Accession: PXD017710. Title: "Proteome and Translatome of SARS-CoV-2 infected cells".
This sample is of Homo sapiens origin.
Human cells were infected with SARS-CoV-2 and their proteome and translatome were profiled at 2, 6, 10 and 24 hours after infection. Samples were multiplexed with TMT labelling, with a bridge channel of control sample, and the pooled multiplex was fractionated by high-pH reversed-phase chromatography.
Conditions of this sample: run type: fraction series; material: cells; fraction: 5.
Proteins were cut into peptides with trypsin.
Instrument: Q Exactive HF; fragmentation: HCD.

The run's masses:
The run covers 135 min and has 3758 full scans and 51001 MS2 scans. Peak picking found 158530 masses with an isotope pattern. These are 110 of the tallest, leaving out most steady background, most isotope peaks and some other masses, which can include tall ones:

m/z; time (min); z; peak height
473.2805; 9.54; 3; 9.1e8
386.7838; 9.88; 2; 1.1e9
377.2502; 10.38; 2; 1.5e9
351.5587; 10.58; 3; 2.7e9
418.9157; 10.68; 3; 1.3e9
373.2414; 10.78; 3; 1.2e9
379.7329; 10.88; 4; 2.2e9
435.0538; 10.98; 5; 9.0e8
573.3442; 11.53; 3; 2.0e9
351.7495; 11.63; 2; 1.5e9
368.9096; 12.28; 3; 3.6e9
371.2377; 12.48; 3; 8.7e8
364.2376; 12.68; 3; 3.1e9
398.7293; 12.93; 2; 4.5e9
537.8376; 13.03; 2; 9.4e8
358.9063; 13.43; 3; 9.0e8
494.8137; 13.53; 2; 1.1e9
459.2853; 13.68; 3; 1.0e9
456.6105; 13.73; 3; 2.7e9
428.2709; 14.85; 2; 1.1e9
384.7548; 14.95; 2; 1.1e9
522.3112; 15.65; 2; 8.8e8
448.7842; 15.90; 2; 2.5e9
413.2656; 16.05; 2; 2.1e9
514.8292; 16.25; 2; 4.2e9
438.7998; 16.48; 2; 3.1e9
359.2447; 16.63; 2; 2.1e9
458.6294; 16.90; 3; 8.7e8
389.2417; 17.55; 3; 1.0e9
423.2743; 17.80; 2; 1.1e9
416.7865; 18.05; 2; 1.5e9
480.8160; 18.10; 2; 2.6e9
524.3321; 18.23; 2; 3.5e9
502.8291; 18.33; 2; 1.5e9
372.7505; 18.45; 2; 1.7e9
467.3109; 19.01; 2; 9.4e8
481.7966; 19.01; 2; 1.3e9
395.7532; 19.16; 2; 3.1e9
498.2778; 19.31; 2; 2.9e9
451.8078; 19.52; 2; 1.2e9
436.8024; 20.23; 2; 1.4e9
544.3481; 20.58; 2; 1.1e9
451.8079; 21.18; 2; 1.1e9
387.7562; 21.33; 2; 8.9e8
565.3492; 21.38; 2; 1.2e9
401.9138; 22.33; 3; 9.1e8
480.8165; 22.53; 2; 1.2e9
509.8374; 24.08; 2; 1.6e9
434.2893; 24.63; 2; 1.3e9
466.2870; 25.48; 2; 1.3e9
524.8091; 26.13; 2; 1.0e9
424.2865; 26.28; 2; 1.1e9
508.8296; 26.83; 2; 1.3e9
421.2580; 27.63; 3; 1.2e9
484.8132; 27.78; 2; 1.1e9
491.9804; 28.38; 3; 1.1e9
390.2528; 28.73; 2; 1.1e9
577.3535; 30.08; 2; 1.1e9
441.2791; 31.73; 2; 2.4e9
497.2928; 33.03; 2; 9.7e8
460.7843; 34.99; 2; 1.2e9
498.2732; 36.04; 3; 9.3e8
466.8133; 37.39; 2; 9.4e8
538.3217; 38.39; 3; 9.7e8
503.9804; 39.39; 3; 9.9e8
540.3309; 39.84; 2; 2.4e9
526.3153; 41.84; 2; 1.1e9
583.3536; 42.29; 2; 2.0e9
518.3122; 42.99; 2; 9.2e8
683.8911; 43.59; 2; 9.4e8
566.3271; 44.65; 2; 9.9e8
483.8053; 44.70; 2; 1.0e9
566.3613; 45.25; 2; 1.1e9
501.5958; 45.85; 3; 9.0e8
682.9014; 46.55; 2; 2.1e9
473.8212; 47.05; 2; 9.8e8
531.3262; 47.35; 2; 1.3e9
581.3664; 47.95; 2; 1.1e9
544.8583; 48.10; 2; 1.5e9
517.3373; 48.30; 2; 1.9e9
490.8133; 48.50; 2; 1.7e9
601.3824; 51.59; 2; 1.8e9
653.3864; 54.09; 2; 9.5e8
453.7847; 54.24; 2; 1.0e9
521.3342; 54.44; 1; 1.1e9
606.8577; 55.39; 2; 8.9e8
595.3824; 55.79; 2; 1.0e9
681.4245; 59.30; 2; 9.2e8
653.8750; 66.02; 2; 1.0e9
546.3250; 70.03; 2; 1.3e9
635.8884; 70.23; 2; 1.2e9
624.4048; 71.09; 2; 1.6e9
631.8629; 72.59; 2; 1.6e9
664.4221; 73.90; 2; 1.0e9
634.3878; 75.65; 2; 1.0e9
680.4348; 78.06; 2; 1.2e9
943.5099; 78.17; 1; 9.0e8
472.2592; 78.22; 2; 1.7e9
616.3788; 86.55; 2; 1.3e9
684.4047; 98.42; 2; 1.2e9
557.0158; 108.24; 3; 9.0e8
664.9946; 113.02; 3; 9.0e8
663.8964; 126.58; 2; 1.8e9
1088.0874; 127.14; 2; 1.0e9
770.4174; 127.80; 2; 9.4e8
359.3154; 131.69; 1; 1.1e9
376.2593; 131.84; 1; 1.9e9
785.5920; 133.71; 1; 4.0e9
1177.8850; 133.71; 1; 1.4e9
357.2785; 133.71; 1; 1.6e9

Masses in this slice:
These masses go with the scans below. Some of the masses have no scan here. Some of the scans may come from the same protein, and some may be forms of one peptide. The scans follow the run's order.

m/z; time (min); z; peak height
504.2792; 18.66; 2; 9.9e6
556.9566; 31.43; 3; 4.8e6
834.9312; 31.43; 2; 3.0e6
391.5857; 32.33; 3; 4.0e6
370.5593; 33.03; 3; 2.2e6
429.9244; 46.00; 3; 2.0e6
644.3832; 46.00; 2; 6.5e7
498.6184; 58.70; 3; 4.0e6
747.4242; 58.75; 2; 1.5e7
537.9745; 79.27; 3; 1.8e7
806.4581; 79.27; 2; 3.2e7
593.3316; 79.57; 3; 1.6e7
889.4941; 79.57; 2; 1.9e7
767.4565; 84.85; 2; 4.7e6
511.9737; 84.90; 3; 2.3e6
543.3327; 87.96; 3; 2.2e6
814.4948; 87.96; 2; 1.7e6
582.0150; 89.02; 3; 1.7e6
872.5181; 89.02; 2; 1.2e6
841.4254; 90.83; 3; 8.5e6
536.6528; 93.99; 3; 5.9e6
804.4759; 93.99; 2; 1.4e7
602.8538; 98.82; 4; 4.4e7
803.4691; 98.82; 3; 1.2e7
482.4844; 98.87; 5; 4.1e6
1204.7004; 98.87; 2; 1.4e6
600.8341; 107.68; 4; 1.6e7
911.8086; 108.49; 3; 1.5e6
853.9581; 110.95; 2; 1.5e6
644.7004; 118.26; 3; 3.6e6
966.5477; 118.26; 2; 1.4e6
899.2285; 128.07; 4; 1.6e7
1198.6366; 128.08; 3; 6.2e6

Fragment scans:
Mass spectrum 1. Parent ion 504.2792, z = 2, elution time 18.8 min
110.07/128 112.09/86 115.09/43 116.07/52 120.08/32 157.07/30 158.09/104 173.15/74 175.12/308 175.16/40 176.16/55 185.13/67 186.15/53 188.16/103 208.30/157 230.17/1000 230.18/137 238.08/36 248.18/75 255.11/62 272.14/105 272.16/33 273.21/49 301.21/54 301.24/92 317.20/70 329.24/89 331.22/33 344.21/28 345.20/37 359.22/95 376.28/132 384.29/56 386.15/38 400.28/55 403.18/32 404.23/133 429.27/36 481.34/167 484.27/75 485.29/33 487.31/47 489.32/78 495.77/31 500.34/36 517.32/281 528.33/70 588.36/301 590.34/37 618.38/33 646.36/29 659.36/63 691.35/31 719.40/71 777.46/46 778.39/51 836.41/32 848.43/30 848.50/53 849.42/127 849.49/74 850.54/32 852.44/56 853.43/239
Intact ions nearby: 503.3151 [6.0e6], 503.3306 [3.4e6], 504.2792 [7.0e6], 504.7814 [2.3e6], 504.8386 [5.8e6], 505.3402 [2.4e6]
Proposed peptide: (+229.16)-SSLAMNR [0.95]
Protein: Structural maintenance of chromosomes protein 4 (SMC4, Q9NTJ3)
Peak labels: imm R-NH3 = 112.09 | y1-NH3 = 158.09 | y1 = 175.12 | cleaved tag = 230.17 | y2-NH3 = 272.14 | internal SLA = 272.16 | b1 = 317.20 | y3-NH3 = 403.18 | b2 = 404.23 | a3 = 489.32 | p-NH3 2+ = 495.77 | b3 = 517.32 | b4 = 588.36 | y6 = 691.35 | b5 = 719.40

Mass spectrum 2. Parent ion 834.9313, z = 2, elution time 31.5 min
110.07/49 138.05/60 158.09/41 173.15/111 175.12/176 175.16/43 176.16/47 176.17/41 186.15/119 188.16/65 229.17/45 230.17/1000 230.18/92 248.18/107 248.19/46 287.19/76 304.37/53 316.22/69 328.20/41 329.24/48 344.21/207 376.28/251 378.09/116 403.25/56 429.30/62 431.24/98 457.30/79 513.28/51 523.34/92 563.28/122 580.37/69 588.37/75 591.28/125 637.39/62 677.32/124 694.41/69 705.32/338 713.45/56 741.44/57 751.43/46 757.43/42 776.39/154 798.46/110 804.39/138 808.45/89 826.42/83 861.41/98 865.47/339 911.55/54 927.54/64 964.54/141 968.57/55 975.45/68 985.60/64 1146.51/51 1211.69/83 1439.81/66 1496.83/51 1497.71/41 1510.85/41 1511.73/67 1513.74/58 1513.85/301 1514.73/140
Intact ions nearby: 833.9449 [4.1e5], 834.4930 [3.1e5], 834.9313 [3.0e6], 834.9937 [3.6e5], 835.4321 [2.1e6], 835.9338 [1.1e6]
Proposed peptide: (+229.16)-NSC(+57.02)NVGGGGGGFK(+229.16) [0.99]
Protein: 7SK snRNA methylphosphate capping enzyme (MEPCE, Q7L2J0)
Peak labels: cleaved tag = 230.17 | a1 = 316.22 | b1 = 344.21 | y1 = 376.28 | a2 = 403.25 | b2 = 431.24 | y2 = 523.34 | a3 = 563.28 | y3 = 580.37 | b3 = 591.28 | y4 = 637.39 | a4 = 677.32 | y5 = 694.41 | b4 = 705.32 | y6 = 751.43 | a5 = 776.39 | b5 = 804.39 | y7 = 808.45 | p-NH3 2+ = 826.42 | b6 = 861.41 | y8 = 865.47 | y9 = 964.54 | b8 = 975.45 | b11 = 1146.51

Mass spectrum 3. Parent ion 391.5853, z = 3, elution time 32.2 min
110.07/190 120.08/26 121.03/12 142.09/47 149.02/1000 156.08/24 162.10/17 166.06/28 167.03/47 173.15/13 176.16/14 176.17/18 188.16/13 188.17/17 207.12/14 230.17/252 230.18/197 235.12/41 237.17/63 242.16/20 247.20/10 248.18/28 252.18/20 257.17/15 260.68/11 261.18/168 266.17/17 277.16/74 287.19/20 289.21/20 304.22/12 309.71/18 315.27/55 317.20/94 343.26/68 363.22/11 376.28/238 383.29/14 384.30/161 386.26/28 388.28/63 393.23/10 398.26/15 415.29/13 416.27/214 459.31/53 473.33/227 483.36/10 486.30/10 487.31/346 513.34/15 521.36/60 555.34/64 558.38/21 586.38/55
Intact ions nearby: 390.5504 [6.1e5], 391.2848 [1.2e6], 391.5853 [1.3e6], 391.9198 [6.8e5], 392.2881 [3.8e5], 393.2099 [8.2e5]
Proposed peptide: (+229.16)-SVAVNPK(+229.16) [0.98]
Protein: Structural maintenance of chromosomes protein 4 (SMC4, Q9NTJ3)
Peak labels: cleaved tag = 230.17 | y2 2+ = 237.17 | a1 = 289.21 | b1 = 317.20 | y1 = 376.28 | a2 = 388.28 | b2-H2O = 398.26 | b2 = 416.27 | a3 = 459.31 | y2 = 473.33 | b3 = 487.31 | a4 = 558.38 | b4 = 586.38

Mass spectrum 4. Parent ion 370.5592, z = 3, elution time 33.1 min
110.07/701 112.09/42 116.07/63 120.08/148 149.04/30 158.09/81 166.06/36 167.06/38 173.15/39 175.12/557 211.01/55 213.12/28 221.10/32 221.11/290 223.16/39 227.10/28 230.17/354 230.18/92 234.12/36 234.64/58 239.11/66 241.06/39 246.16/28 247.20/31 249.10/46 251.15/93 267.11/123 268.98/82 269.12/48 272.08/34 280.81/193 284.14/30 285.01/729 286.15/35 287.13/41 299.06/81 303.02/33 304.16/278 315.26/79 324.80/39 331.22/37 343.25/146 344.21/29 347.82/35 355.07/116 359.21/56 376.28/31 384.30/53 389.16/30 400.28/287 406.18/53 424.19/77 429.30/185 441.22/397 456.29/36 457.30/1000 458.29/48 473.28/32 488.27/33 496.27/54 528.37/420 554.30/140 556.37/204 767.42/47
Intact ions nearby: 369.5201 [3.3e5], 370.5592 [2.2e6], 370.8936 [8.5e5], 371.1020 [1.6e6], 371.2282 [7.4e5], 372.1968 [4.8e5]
Proposed peptide: (+229.16)-LGGVLHER [0.99]
Protein: Microtubule-actin cross-linking factor 1, isoforms 1/2/3/4/5 (MACF1, Q9UPN3)
Peak labels: imm H = 110.07 | imm R-NH3 = 112.09 | y1-NH3 = 158.09 | y1 = 175.12 | y3 2+ = 221.11 | internal LH-CO = 223.16 | cleaved tag = 230.17 | internal HE-CO = 239.11 | internal HE-H2O = 249.10 | internal LH = 251.15 | internal HE = 267.11 | y2-H2O = 286.15 | y2-NH3 = 287.13 | y2 = 304.16 | a1 = 315.26 | b1 = 343.25 | b2 = 400.28 | y3-NH3 = 424.19 | a3 = 429.30 | y3 = 441.22 | b3 = 457.30 | a4 = 528.37 | y4 = 554.30 | b4 = 556.37 | y7 = 767.42

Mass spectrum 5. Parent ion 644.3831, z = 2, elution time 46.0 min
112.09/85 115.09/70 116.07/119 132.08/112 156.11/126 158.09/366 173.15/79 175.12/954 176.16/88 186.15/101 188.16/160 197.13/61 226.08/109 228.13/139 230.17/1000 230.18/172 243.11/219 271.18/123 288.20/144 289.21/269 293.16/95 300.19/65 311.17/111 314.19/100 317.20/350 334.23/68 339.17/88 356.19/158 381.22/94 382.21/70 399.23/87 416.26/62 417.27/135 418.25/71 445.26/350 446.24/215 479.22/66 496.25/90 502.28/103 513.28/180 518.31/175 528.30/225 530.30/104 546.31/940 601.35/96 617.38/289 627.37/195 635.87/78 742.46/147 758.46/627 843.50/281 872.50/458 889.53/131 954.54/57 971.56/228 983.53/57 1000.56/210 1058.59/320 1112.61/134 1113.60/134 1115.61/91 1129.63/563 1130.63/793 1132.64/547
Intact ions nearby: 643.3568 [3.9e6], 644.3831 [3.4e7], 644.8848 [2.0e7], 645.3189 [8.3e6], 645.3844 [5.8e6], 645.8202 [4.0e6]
Proposed peptide: (+229.16)-SQTVLNQLR [0.99]
Protein: Epidermal growth factor receptor kinase substrate 8-like protein 2 (EPS8L2, Q9H6S3)
Peak labels: imm R-NH3 = 112.09 | y1-NH3 = 158.09 | y1 = 175.12 | internal LN = 228.13 | cleaved tag = 230.17 | internal NQ = 243.11 | y2-NH3 = 271.18 | y2 = 288.20 | a1 = 289.21 | b1 = 317.20 | internal LNQ = 356.19 | y3-NH3 = 399.23 | y3 = 416.26 | a2 = 417.27 | b2 = 445.26 | y4-NH3 = 513.28 | a3 = 518.31 | b3-H2O = 528.30 | y4 = 530.30 | b3 = 546.31 | b4-H2O = 627.37 | p-NH3 2+ = 635.87 | y6 = 742.46 | b5 = 758.46 | y7 = 843.50 | b6 = 872.50 | y8-NH3 = 954.54 | y8 = 971.56 | b7-NH3 = 983.53 | b7 = 1000.56

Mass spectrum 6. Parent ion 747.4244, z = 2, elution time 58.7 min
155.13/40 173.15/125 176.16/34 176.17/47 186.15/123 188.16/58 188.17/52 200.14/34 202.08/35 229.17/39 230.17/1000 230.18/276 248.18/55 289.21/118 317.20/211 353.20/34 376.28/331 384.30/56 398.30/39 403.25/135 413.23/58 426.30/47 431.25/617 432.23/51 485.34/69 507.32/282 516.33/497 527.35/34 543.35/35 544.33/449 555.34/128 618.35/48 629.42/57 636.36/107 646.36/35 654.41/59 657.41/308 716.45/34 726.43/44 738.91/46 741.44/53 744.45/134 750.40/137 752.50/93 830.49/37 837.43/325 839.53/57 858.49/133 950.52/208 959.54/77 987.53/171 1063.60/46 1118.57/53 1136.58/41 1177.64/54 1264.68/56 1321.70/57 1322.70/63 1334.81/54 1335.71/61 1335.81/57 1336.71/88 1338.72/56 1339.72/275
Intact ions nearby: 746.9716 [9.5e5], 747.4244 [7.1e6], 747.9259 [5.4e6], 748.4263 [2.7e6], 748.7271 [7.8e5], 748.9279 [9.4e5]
Proposed peptide: (+229.16)-SNILSNEMK(+229.16) [0.99]
Protein: Structural maintenance of chromosomes protein 4 (SMC4, Q9NTJ3)
Peak labels: internal SN = 202.08 | cleaved tag = 230.17 | a1 = 289.21 | b1 = 317.20 | y1 = 376.28 | a2 = 403.25 | b2-H2O = 413.23 | b2 = 431.25 | y2 = 507.32 | a3 = 516.33 | b3 = 544.33 | y3-H2O = 618.35 | a4 = 629.42 | y3 = 636.36 | b4 = 657.41 | a5 = 716.45 | b5-H2O = 726.43 | p-NH3 2+ = 738.91 | b5 = 744.45 | y4 = 750.40 | a6 = 830.49 | y5 = 837.43 | b6 = 858.49 | y6 = 950.52 | a7 = 959.54 | b7 = 987.53 | y7 = 1063.60 | b8 = 1118.57 | y8 = 1177.64

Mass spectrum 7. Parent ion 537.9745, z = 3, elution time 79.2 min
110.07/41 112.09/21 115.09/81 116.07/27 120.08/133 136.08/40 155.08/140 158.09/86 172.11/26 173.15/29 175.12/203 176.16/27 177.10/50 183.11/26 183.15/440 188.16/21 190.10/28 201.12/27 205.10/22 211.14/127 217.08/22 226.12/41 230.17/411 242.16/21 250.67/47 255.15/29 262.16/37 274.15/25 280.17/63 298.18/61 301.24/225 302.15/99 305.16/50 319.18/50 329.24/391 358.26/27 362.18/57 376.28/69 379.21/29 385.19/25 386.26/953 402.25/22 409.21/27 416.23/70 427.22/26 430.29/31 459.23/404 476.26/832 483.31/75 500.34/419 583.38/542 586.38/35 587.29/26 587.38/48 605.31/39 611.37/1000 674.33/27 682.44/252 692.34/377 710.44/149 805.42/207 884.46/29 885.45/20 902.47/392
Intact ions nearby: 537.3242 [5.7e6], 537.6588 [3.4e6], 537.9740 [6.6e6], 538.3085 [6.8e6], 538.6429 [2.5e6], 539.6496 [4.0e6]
Proposed peptide: (+229.16)-VGPQVPLSEPGFR [0.99]
Protein: Epidermal growth factor receptor kinase substrate 8-like protein 2 (EPS8L2, Q9H6S3)
Peak labels: imm R-NH3 = 112.09 | imm F = 120.08 | internal GP = 155.08 | y1-NH3 = 158.09 | y1 = 175.12 | internal GF-CO = 177.10 | internal LS-H2O = 183.11 | internal PL-CO = 183.15 | internal LS = 201.12 | internal GF = 205.10 | internal PL = 211.14 | internal SE = 217.08 | internal PQ = 226.12 | cleaved tag = 230.17 | internal PLS-H2O = 280.17 | internal PLS = 298.18 | a1 = 301.24 | internal PGF = 302.15 | y2-NH3 = 305.16 | b1 = 329.24 | a2 = 358.26 | y3-NH3 = 362.18 | y3 = 379.21 | b2 = 386.26 | internal PLSE = 427.22 | y4-NH3 = 459.23 | y4 = 476.26 | b3 = 483.31 | a4 = 583.38 | y5-H2O = 587.29 | y5 = 605.31 | b4 = 611.37 | y6-H2O = 674.33 | a5 = 682.44 | y6 = 692.34 | b5 = 710.44 | y7 = 805.42 | y8-H2O = 884.46 | y8-NH3 = 885.45 | y8 = 902.47

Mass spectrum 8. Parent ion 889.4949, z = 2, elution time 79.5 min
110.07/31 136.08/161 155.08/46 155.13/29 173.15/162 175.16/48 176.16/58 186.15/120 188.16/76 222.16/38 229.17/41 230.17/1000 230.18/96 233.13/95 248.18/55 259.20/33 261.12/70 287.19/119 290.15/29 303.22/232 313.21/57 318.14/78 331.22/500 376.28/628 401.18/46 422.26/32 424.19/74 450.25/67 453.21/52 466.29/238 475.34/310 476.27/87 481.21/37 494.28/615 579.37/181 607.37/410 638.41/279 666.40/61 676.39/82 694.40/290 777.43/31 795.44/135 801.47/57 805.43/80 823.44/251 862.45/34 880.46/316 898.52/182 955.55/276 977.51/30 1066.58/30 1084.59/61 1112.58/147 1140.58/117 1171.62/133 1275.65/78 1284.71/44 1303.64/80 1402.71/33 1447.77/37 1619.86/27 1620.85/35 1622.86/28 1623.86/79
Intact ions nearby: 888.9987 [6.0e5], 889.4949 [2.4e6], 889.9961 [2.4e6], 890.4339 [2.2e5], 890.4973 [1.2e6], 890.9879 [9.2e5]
Proposed peptide: (+229.16)-TYLSEGPYYVK(+229.16) [0.99]
Protein: 26S proteasome non-ATPase regulatory subunit 5 (PSMD5, Q16401)
Peak labels: imm Y = 136.08 | internal GP = 155.08 | cleaved tag = 230.17 | internal PY-CO = 233.13 | internal PY = 261.12 | a1 = 303.22 | internal GPY = 318.14 | b1 = 331.22 | y1 = 376.28 | internal PYY = 424.19 | a2 = 466.29 | y2 = 475.34 | b2-H2O = 476.27 | internal GPYY = 481.21 | b2 = 494.28 | a3 = 579.37 | b3 = 607.37 | y3 = 638.41 | a4 = 666.40 | b4-H2O = 676.39 | b4 = 694.40 | a5 = 795.44 | y4 = 801.47 | b5-H2O = 805.43 | b5 = 823.44 | b6-H2O = 862.45 | b6 = 880.46 | y5 = 898.52 | y6 = 955.55 | b7 = 977.51 | y7-H2O = 1066.58 | y7 = 1084.59 | a8 = 1112.58 | b8 = 1140.58 | y8 = 1171.62 | a9 = 1275.65 | y9 = 1284.71 | b9 = 1303.64 | b10 = 1402.71 | y10 = 1447.77

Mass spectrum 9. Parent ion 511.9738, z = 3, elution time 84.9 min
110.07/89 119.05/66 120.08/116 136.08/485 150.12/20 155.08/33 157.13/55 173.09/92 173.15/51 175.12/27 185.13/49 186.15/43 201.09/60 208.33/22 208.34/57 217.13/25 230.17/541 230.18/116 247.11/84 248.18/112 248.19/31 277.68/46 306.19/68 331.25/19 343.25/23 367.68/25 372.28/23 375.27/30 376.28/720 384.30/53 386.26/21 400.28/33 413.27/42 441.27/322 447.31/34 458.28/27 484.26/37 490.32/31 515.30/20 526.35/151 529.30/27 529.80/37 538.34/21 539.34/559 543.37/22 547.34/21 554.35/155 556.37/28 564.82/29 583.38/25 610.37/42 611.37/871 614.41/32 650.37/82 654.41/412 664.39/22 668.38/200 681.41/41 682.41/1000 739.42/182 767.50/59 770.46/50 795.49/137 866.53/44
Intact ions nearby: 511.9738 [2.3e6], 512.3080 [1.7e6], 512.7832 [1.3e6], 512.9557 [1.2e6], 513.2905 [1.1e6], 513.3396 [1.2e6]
Proposed peptide: (+229.16)-PNLGAIAEYK(+229.16) [0.99]
Protein: Structural maintenance of chromosomes protein 4 (SMC4, Q9NTJ3)
Peak labels: imm Y = 136.08 | internal AI-CO = 157.13 | internal AE-CO = 173.09 | internal AI = 185.13 | internal AE = 201.09 | cleaved tag = 230.17 | y1 = 376.28 | a2 = 413.27 | b2 = 441.27 | a3 = 526.35 | y2 = 539.34 | b3 = 554.35 | a4 = 583.38 | b4 = 611.37 | y3-H2O = 650.37 | a5 = 654.41 | y3 = 668.38 | b5 = 682.41 | y4 = 739.42 | a6 = 767.50 | b6 = 795.49 | b7 = 866.53

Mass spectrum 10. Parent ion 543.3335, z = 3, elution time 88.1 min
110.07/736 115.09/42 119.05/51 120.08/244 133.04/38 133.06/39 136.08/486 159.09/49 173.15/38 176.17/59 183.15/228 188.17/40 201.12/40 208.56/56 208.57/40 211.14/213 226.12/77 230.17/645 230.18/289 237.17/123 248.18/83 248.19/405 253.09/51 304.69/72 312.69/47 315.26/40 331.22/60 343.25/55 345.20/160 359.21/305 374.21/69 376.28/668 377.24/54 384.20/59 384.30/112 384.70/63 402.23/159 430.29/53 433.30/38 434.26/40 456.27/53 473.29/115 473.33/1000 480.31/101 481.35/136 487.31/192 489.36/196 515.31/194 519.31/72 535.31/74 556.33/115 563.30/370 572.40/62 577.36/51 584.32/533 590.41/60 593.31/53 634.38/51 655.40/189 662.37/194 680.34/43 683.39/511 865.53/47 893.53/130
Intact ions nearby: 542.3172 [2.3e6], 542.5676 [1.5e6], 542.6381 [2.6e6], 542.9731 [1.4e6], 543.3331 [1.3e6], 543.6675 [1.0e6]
Proposed peptide: (+229.16)-EPQVPLYVPK(+229.16) [0.99]
Protein: Epidermal growth factor receptor kinase substrate 8-like protein 2 (EPS8L2, Q9H6S3)
Peak labels: imm Y = 136.08 | cleaved tag = 230.17 | y2 2+ = 237.17 | a1 = 331.22 | b1 = 359.21 | internal PLY = 374.21 | y1 = 376.28 | b2 = 456.27 | y2 = 473.33 | a3 = 556.33 | y3 = 572.40 | b3 = 584.32 | a4 = 655.40 | b4 = 683.39 | a6 = 865.53 | b6 = 893.53

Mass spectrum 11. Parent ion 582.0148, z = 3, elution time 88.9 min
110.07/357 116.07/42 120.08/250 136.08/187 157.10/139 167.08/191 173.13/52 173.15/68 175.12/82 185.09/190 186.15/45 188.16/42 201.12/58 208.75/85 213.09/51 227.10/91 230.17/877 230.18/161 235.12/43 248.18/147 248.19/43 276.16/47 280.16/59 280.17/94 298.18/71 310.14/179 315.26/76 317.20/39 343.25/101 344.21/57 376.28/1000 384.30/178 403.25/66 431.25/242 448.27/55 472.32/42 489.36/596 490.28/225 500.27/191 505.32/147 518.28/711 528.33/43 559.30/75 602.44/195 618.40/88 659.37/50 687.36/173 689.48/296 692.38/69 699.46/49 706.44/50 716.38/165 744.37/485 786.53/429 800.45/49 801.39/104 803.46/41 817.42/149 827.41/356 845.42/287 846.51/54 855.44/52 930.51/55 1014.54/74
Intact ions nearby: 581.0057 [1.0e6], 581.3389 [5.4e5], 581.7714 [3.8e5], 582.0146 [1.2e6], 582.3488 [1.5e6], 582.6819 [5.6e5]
Proposed peptide: (+229.16)-GGSSPETLPSLLK(+229.16) [0.99]
Protein: Microtubule-actin cross-linking factor 1, isoforms 1/2/3/4/5 (MACF1, Q9UPN3)
Peak labels: internal SP-CO = 157.10 | internal SP-H2O = 167.08 | internal SL-CO = 173.13 | internal SP = 185.09 | internal SL = 201.12 | internal PE = 227.10 | cleaved tag = 230.17 | internal LPS-H2O = 280.17 | internal LPS = 298.18 | b2 = 344.21 | y1 = 376.28 | a3 = 403.25 | b3 = 431.25 | y2 = 489.36 | a4 = 490.28 | b4-H2O = 500.27 | b4 = 518.28 | y3 = 602.44 | y4 = 689.48 | a6 = 716.38 | b6 = 744.37 | y5 = 786.53 | a7 = 817.42 | b7-H2O = 827.41 | b7 = 845.42

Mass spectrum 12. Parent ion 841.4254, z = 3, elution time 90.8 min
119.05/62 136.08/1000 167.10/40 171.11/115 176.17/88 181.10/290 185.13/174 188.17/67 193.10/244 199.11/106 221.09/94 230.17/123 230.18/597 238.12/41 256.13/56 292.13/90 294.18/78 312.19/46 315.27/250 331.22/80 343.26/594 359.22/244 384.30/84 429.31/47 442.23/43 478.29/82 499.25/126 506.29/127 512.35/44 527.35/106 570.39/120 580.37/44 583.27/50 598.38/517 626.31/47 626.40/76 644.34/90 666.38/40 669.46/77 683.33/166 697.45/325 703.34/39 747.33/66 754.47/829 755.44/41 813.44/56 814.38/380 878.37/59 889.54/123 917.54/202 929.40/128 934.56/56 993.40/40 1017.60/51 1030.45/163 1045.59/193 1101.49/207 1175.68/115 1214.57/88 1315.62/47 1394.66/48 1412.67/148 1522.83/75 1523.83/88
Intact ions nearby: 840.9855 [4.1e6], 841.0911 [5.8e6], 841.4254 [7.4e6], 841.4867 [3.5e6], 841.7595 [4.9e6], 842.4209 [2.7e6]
Proposed peptide: no peptide assigned

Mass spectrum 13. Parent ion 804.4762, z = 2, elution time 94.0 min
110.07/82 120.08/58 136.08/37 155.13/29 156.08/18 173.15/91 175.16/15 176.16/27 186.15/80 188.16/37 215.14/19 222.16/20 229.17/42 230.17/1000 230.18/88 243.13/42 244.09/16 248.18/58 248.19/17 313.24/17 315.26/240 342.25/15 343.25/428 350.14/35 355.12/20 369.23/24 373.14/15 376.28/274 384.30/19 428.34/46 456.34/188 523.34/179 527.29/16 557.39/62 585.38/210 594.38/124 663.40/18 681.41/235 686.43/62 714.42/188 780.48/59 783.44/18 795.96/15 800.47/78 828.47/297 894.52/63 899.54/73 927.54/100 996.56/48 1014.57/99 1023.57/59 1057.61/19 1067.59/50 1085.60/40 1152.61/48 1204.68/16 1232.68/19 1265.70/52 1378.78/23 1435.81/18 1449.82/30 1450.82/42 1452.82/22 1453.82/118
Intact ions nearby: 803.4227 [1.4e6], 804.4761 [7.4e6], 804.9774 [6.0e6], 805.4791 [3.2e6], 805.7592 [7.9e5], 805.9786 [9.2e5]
Proposed peptide: (+229.16)-LLEENVSAFK(+229.16) [0.99]
Protein: Structural maintenance of chromosomes protein 4 (SMC4, Q9NTJ3)
Peak labels: imm F = 120.08 | internal LE-CO = 215.14 | cleaved tag = 230.17 | internal LE = 243.13 | internal EN = 244.09 | a1 = 315.26 | b1 = 343.25 | internal EEN-H2O = 355.12 | internal EEN = 373.14 | y1 = 376.28 | a2 = 428.34 | b2 = 456.34 | y2 = 523.34 | a3 = 557.39 | b3 = 585.38 | y3 = 594.38 | y4-H2O = 663.40 | y4 = 681.41 | a4 = 686.43 | b4 = 714.42 | y5 = 780.48 | p-NH3 2+ = 795.96 | a5 = 800.47 | b5 = 828.47 | y6 = 894.52 | a6 = 899.54 | b6 = 927.54 | b7-H2O = 996.56 | b7 = 1014.57 | y7 = 1023.57 | a8 = 1057.61 | b8-H2O = 1067.59 | b8 = 1085.60 | y8 = 1152.61 | a9 = 1204.68 | b9 = 1232.68 | y9 = 1265.70

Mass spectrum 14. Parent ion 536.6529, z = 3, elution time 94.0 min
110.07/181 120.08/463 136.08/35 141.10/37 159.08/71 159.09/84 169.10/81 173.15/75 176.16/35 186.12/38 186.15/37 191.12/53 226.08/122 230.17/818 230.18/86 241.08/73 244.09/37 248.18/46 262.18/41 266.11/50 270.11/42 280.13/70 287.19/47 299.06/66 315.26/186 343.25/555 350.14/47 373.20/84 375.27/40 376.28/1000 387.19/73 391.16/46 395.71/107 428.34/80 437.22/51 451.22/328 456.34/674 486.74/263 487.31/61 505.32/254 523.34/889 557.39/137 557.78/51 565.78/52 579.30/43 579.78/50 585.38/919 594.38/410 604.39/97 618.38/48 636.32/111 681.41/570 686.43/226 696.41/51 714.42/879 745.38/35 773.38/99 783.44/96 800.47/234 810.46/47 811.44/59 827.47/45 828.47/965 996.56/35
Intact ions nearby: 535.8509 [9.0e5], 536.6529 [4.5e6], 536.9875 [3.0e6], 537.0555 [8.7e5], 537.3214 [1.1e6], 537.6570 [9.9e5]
Same neutral mass as scan 13, in a different charge state and at about the same time. The peaks in common include that scan's b2, b3, b4, b5, y1, y2, y3 and y4.
Proposed peptide: (+229.16)-LLEENVSAFK(+229.16) [0.99]
Protein: Structural maintenance of chromosomes protein 4 (SMC4, Q9NTJ3)
Peak labels: imm F = 120.08 | internal SA = 159.08 | internal EN-H2O = 226.08 | cleaved tag = 230.17 | internal EN = 244.09 | y2 2+ = 262.18 | a1 = 315.26 | b1 = 343.25 | y1 = 376.28 | a2 = 428.34 | b2 = 456.34 | y2 = 523.34 | a3 = 557.39 | b3 = 585.38 | y3 = 594.38 | y4 = 681.41 | a4 = 686.43 | b4-H2O = 696.41 | b4 = 714.42 | a5 = 800.47 | b5-H2O = 810.46 | b5-NH3 = 811.44 | b5 = 828.47 | b7-H2O = 996.56

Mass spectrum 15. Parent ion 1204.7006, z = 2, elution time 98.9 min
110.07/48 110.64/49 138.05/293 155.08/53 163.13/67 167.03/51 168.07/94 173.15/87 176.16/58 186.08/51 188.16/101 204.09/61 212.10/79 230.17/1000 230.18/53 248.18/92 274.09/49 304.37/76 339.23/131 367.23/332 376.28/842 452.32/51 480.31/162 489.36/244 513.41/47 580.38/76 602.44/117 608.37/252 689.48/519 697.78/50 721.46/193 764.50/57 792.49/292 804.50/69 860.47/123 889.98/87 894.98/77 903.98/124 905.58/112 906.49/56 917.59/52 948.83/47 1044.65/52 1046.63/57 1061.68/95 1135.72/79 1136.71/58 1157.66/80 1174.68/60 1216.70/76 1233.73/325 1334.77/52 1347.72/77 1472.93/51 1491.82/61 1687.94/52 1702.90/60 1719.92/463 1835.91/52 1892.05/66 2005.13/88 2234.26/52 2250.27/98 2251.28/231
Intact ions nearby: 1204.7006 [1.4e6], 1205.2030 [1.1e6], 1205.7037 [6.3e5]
Proposed peptide: (+229.16)-HLQLAIRGDEELDSLIK(+229.16) [0.99]
Protein: Histone H2A.Z (H2AZ1, P0C0S5) (or a close relative)
Peak labels: imm H = 110.07 | cleaved tag = 230.17 | a1 = 339.23 | b1 = 367.23 | y1 = 376.28 | a2 = 452.32 | b2 = 480.31 | y2 = 489.36 | a3 = 580.38 | y3 = 602.44 | b3 = 608.37 | y4 = 689.48 | b4 = 721.46 | a5 = 764.50 | b5 = 792.49 | y5 = 804.50 | b13 2+ = 860.47 | b14-H2O 2+ = 894.98 | b14 2+ = 903.98 | b6 = 905.58 | y6 = 917.59 | b7-NH3 = 1044.65 | y7 = 1046.63 | b7 = 1061.68 | y8-H2O = 1157.66 | b9-NH3 = 1216.70 | b9 = 1233.73 | y10 = 1347.72 | b11 = 1491.82 | y13 = 1687.94 | b13-NH3 = 1702.90 | b13 = 1719.92

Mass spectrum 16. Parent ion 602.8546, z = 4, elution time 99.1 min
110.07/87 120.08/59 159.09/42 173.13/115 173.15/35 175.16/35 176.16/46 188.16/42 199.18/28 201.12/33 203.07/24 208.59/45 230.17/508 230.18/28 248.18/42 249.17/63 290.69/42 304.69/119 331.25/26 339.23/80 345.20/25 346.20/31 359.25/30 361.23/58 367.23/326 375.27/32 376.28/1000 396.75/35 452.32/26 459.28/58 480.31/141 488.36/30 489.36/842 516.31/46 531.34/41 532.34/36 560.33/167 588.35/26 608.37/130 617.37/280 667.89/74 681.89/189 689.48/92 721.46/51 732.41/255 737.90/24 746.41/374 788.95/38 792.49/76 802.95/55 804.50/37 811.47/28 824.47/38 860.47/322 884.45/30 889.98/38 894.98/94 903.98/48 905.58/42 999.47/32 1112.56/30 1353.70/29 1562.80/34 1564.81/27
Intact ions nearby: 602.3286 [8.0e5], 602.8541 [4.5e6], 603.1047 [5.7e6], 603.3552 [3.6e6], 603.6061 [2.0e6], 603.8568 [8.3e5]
The same neutral mass as scan 15, in a different charge state and at about the same time. The peaks in common include scan 15's b5, b6, b13 2+, b14 2+, y1, y2, y4 and y5.
Proposed peptide: (+229.16)-HLQLAIRGDEELDSLIK(+229.16) [0.99]
Protein: Histone H2A.Z (H2AZ1, P0C0S5) (or a close relative)
Peak labels: imm H = 110.07 | internal SL-CO = 173.13 | internal SL = 201.12 | internal DS = 203.07 | cleaved tag = 230.17 | b3 2+ = 304.69 | a1 = 339.23 | y1-NH3 = 359.25 | b4 2+ = 361.23 | b1 = 367.23 | y1 = 376.28 | b5 2+ = 396.75 | a2 = 452.32 | b2 = 480.31 | y2 = 489.36 | b7 2+ = 531.34 | b3 = 608.37 | b9 2+ = 617.37 | b10 2+ = 681.89 | y4 = 689.48 | b4 = 721.46 | b11 2+ = 746.41 | b5 = 792.49 | b12 2+ = 802.95 | y5 = 804.50 | b13 2+ = 860.47 | b14-H2O 2+ = 894.98 | b14 2+ = 903.98 | b6 = 905.58

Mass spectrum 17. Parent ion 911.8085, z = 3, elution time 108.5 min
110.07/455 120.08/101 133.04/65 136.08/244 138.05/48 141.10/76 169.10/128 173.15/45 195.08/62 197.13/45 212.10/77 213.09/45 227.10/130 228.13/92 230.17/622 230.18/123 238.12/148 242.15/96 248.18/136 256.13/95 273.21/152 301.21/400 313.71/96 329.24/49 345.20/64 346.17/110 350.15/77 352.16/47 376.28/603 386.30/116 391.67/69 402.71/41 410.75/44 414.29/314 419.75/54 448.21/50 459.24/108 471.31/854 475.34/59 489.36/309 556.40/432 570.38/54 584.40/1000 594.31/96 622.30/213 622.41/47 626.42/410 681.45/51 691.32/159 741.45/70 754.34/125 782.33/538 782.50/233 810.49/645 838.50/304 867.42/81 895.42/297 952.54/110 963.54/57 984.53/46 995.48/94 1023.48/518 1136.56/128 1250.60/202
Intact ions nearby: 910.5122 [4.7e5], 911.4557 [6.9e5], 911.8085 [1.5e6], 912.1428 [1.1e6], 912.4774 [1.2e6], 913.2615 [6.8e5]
Proposed peptide: (+229.16)-DNYC(+57.02)LQINPASYINPDHLK(+229.16) [0.99]
Protein: E3 ubiquitin-protein ligase Itchy homolog (ITCH, Q96J02)
Peak labels: imm H = 110.07 | imm C(cam) = 133.04 | imm Y = 136.08 | cleaved tag = 230.17 | internal PAS-H2O = 238.12 | internal PAS = 256.13 | y3 2+ = 313.71 | b1 = 345.20 | internal PDH = 350.15 | y1 = 376.28 | y5-H2O 2+ = 410.75 | y5 2+ = 419.75 | b2 = 459.24 | y2 = 489.36 | a3 = 594.31 | b3 = 622.30 | y3 = 626.42 | y4 = 741.45 | a4 = 754.34 | b4 = 782.33 | y5 = 838.50 | a5 = 867.42 | b5 = 895.42 | y6 = 952.54 | a6 = 995.48 | b6 = 1023.48 | b7 = 1136.56 | b8 = 1250.60

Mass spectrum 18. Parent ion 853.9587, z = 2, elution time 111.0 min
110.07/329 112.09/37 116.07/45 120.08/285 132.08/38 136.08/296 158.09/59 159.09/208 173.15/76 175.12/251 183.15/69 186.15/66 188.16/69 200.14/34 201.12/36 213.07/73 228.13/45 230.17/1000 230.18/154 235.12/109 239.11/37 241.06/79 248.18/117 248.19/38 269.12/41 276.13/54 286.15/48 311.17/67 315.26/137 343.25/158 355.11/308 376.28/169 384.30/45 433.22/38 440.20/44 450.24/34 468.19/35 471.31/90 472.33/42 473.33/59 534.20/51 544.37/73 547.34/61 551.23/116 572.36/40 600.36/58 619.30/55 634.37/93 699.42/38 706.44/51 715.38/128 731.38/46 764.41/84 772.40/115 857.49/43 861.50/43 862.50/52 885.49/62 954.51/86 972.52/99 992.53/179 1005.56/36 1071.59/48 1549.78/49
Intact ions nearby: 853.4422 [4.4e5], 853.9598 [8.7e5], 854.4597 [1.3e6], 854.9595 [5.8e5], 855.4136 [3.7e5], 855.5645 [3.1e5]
Proposed peptide: (+229.16)-LQEDGLSVWFQR [0.99]
Protein: 1-phosphatidylinositol 4,5-bisphosphate phosphodiesterase delta-3 (PLCD3, Q8N3E9)
Peak labels: imm R-NH3 = 112.09 | imm F = 120.08 | y1-NH3 = 158.09 | imm W = 159.09 | y1 = 175.12 | cleaved tag = 230.17 | y2-NH3 = 286.15 | a1 = 315.26 | b1 = 343.25 | y3-NH3 = 433.22 | y3 = 450.24 | b2 = 471.31 | a3 = 572.36 | b3 = 600.36 | y4-NH3 = 619.30 | b4 = 715.38 | b5 = 772.40 | a6 = 857.49 | b6 = 885.49 | b7-H2O = 954.51 | b7 = 972.52 | y8 = 992.53 | b8 = 1071.59

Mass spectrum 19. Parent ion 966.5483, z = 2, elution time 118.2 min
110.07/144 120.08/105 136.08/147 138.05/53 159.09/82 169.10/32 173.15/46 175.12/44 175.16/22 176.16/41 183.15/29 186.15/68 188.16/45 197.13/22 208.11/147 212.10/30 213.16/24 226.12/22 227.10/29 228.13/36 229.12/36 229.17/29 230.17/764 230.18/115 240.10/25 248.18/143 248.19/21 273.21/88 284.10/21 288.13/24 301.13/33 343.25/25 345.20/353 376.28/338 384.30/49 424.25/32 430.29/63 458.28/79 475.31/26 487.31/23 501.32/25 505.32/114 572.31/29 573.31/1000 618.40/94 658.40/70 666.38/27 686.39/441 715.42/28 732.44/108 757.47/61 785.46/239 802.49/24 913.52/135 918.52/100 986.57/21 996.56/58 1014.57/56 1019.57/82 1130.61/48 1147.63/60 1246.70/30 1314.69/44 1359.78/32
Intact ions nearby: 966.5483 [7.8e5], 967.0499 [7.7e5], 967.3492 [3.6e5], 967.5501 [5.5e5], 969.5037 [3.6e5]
Proposed peptide: (+229.16)-DLDLVQTWNLEK(+229.16) [0.99]
Protein: Microtubule-actin cross-linking factor 1, isoforms 1/2/3/4/5 (MACF1, Q9UPN3)
Peak labels: imm W = 159.09 | internal LV = 213.16 | internal VQ = 228.13 | internal LD = 229.12 | cleaved tag = 230.17 | internal TW = 288.13 | internal WN = 301.13 | b1 = 345.20 | y1 = 376.28 | a2 = 430.29 | b2 = 458.28 | y2-H2O = 487.31 | y2 = 505.32 | b3 = 573.31 | y3 = 618.40 | a4 = 658.40 | b4 = 686.39 | y4-NH3 = 715.42 | y4 = 732.44 | a5 = 757.47 | b5 = 785.46 | b6 = 913.52 | y5 = 918.52 | a7 = 986.57 | b7-H2O = 996.56 | b7 = 1014.57 | y6 = 1019.57 | y7-NH3 = 1130.61 | y7 = 1147.63 | y8 = 1246.70 | b9 = 1314.69 | y9 = 1359.78

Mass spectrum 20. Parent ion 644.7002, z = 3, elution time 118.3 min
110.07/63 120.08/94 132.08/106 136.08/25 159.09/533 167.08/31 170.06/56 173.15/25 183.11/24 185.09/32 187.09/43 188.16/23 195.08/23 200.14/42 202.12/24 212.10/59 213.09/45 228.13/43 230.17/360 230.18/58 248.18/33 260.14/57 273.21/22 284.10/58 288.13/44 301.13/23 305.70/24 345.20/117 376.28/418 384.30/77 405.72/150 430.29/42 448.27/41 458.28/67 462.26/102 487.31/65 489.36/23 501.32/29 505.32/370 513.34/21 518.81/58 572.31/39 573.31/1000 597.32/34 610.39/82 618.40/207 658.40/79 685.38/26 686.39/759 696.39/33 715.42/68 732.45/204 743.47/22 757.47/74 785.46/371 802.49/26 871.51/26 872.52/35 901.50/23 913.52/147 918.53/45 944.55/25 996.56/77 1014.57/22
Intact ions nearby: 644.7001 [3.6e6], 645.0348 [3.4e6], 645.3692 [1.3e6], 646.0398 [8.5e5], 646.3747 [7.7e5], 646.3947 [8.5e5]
The same neutral mass as scan 19, in a different charge state and at about the same time. The peaks in common include scan 19's b5, b6, b7, y1, y2, y3, y4 and y5.
Proposed peptide: (+229.16)-DLDLVQTWNLEK(+229.16) [0.99]
Protein: Microtubule-actin cross-linking factor 1, isoforms 1/2/3/4/5 (MACF1, Q9UPN3)
Peak labels: imm W = 159.09 | internal VQ-CO = 200.14 | internal VQ = 228.13 | cleaved tag = 230.17 | internal TW-CO = 260.14 | internal TW = 288.13 | internal WN = 301.13 | b1 = 345.20 | y1 = 376.28 | a2 = 430.29 | b2 = 458.28 | y2-H2O = 487.31 | y2 = 505.32 | b3 = 573.31 | y3 = 618.40 | a4 = 658.40 | b4 = 686.39 | y4-NH3 = 715.42 | y4 = 732.45 | a5 = 757.47 | b5 = 785.46 | y5-NH3 = 901.50 | b6 = 913.52 | y5 = 918.53 | b7-H2O = 996.56 | b7 = 1014.57

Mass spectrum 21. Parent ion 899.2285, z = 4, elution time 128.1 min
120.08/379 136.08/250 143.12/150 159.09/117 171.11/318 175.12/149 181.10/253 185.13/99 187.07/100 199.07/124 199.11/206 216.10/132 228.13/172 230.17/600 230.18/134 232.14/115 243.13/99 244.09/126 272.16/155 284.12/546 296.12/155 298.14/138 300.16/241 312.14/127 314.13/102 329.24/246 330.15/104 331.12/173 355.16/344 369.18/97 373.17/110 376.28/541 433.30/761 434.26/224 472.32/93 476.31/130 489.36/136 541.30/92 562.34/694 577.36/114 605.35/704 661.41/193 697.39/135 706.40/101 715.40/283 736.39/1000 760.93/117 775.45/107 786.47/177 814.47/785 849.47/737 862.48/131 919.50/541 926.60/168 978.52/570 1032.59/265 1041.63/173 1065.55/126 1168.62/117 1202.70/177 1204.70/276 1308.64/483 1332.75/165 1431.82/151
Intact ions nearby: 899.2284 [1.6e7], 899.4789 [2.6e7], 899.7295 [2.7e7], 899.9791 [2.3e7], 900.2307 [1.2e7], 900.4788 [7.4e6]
Proposed peptide: (+229.16)-VFEMIESQDPTMIGVAVDTVGILGSNVEGK(+229.16) [0.99]
Protein: 26S proteasome non-ATPase regulatory subunit 5 (PSMD5, Q16401)
Peak labels: imm F = 120.08 | internal IG-CO = 143.12 | internal IG = 171.11 | internal PT-H2O = 181.10 | internal EG = 187.07 | internal PT = 199.11 | internal SQ = 216.10 | internal GVA = 228.13 | cleaved tag = 230.17 | internal IE = 243.13 | internal QD = 244.09 | internal DPT-H2O = 296.12 | internal PTM-H2O = 312.14 | internal DPT = 314.13 | b1 = 329.24 | internal PTM = 330.15 | internal SQD = 331.12 | internal DTVG = 373.17 | y1 = 376.28 | y2 = 433.30 | b2 = 476.31 | y3 = 562.34 | a3 = 577.36 | b3 = 605.35 | y4 = 661.41 | b4 = 736.39 | y5 = 775.45 | b5 = 849.47 | y6 = 862.48 | y7 = 919.50 | b6 = 978.52 | y8 = 1032.59 | b7 = 1065.55 | y10 = 1202.70 | b9 = 1308.64

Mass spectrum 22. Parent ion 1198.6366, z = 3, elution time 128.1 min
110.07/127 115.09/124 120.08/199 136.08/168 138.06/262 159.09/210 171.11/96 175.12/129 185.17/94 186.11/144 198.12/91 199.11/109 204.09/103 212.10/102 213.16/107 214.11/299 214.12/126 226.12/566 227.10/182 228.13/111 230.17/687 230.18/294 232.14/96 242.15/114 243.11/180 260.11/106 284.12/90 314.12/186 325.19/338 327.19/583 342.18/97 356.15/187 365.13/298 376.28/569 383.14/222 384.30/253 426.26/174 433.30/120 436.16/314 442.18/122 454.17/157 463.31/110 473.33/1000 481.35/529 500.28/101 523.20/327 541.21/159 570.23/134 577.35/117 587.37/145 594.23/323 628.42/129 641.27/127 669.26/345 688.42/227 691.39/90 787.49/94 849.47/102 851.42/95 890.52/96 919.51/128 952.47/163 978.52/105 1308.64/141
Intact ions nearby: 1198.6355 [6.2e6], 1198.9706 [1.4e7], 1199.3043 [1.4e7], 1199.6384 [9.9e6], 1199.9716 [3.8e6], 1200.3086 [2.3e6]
Same neutral mass as scan 21, at another charge and at about the same time. The peaks in common include scan 21's b5, b6, b9, y1, y2 and y7.
Proposed peptide: (+229.16)-VFEMIESQDPTMIGVAVDTVGILGSNVEGK(+229.16) [0.60]
Protein: 26S proteasome non-ATPase regulatory subunit 5 (PSMD5, Q16401), if the peptide is right
Peak labels: imm F = 120.08 | cleaved tag = 230.17 | y1 = 376.28 | y2 = 433.30 | a3 = 577.35 | b5 = 849.47 | y7 = 919.51 | b6 = 978.52 | b9 = 1308.64

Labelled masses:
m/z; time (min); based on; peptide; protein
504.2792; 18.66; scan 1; (+229.16)-SSLAMNR; SMC4
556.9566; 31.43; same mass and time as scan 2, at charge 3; (+229.16)-NSC(+57.02)NVGGGGGGFK(+229.16); MEPCE
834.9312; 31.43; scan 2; (+229.16)-NSC(+57.02)NVGGGGGGFK(+229.16); MEPCE
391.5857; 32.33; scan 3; (+229.16)-SVAVNPK(+229.16); SMC4
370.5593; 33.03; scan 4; (+229.16)-LGGVLHER; MACF1
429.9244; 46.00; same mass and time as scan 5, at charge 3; (+229.16)-SQTVLNQLR; EPS8L2
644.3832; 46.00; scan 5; (+229.16)-SQTVLNQLR; EPS8L2
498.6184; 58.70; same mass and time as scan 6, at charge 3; (+229.16)-SNILSNEMK(+229.16); SMC4
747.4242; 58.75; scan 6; (+229.16)-SNILSNEMK(+229.16); SMC4
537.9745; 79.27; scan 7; (+229.16)-VGPQVPLSEPGFR; EPS8L2
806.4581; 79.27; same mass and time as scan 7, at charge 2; (+229.16)-VGPQVPLSEPGFR; EPS8L2
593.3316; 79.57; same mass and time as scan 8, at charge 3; (+229.16)-TYLSEGPYYVK(+229.16); PSMD5
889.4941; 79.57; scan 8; (+229.16)-TYLSEGPYYVK(+229.16); PSMD5
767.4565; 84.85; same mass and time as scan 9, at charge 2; (+229.16)-PNLGAIAEYK(+229.16); SMC4
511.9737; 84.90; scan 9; (+229.16)-PNLGAIAEYK(+229.16); SMC4
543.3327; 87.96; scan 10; (+229.16)-EPQVPLYVPK(+229.16); EPS8L2
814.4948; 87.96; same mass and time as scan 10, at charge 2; (+229.16)-EPQVPLYVPK(+229.16); EPS8L2
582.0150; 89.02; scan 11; (+229.16)-GGSSPETLPSLLK(+229.16); MACF1
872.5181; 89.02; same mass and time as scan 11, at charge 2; (+229.16)-GGSSPETLPSLLK(+229.16); MACF1
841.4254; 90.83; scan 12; unknown; -
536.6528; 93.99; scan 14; (+229.16)-LLEENVSAFK(+229.16); SMC4
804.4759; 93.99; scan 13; (+229.16)-LLEENVSAFK(+229.16); SMC4
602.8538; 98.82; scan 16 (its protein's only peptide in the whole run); (+229.16)-HLQLAIRGDEELDSLIK(+229.16); H2AZ1 (or a close relative) (rests on one peptide)
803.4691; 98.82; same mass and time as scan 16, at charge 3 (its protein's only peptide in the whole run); (+229.16)-HLQLAIRGDEELDSLIK(+229.16); H2AZ1 (or a close relative) (rests on one peptide)
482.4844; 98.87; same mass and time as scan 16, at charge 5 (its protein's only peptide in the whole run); (+229.16)-HLQLAIRGDEELDSLIK(+229.16); H2AZ1 (or a close relative) (rests on one peptide)
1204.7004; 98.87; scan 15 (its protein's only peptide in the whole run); (+229.16)-HLQLAIRGDEELDSLIK(+229.16); H2AZ1 (or a close relative) (rests on one peptide)
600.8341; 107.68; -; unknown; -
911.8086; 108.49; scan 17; (+229.16)-DNYC(+57.02)LQINPASYINPDHLK(+229.16); ITCH
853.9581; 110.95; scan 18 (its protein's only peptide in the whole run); (+229.16)-LQEDGLSVWFQR; PLCD3 (rests on one peptide)
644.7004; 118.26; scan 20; (+229.16)-DLDLVQTWNLEK(+229.16); MACF1
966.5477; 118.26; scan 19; (+229.16)-DLDLVQTWNLEK(+229.16); MACF1
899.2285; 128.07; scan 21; (+229.16)-VFEMIESQDPTMIGVAVDTVGILGSNVEGK(+229.16); PSMD5
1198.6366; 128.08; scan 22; (+229.16)-VFEMIESQDPTMIGVAVDTVGILGSNVEGK(+229.16) (uncertain); PSMD5, if the peptide is right

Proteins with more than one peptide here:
- Scans 1, 3, 6, 9, 13 and 14: 5 peptides of Structural maintenance of chromosomes protein 4 (SMC4, Q9NTJ3). These scans cover residues 355-363, 588-594, 858-867, 1088-1097 and 1274-1280 of its 1288 residues.
- Scans 4, 11, 19 and 20: 3 peptides of Microtubule-actin cross-linking factor 1, isoforms 1/2/3/4/5 (MACF1, Q9UPN3). These scans cover residues 966-977, 3911-3923 and 4449-4456 of its 7388 residues.
- Scans 5, 7 and 10: 3 peptides of Epidermal growth factor receptor kinase substrate 8-like protein 2 (EPS8L2, Q9H6S3). These scans cover residues 123-131, 224-236 and 409-418 of its 715 residues.
- Scans 8 and 21: 2 peptides of 26S proteasome non-ATPase regulatory subunit 5 (PSMD5, Q16401). These scans cover residues 300-329 and 483-493 of its 504 residues. Scan 22 may belong here too.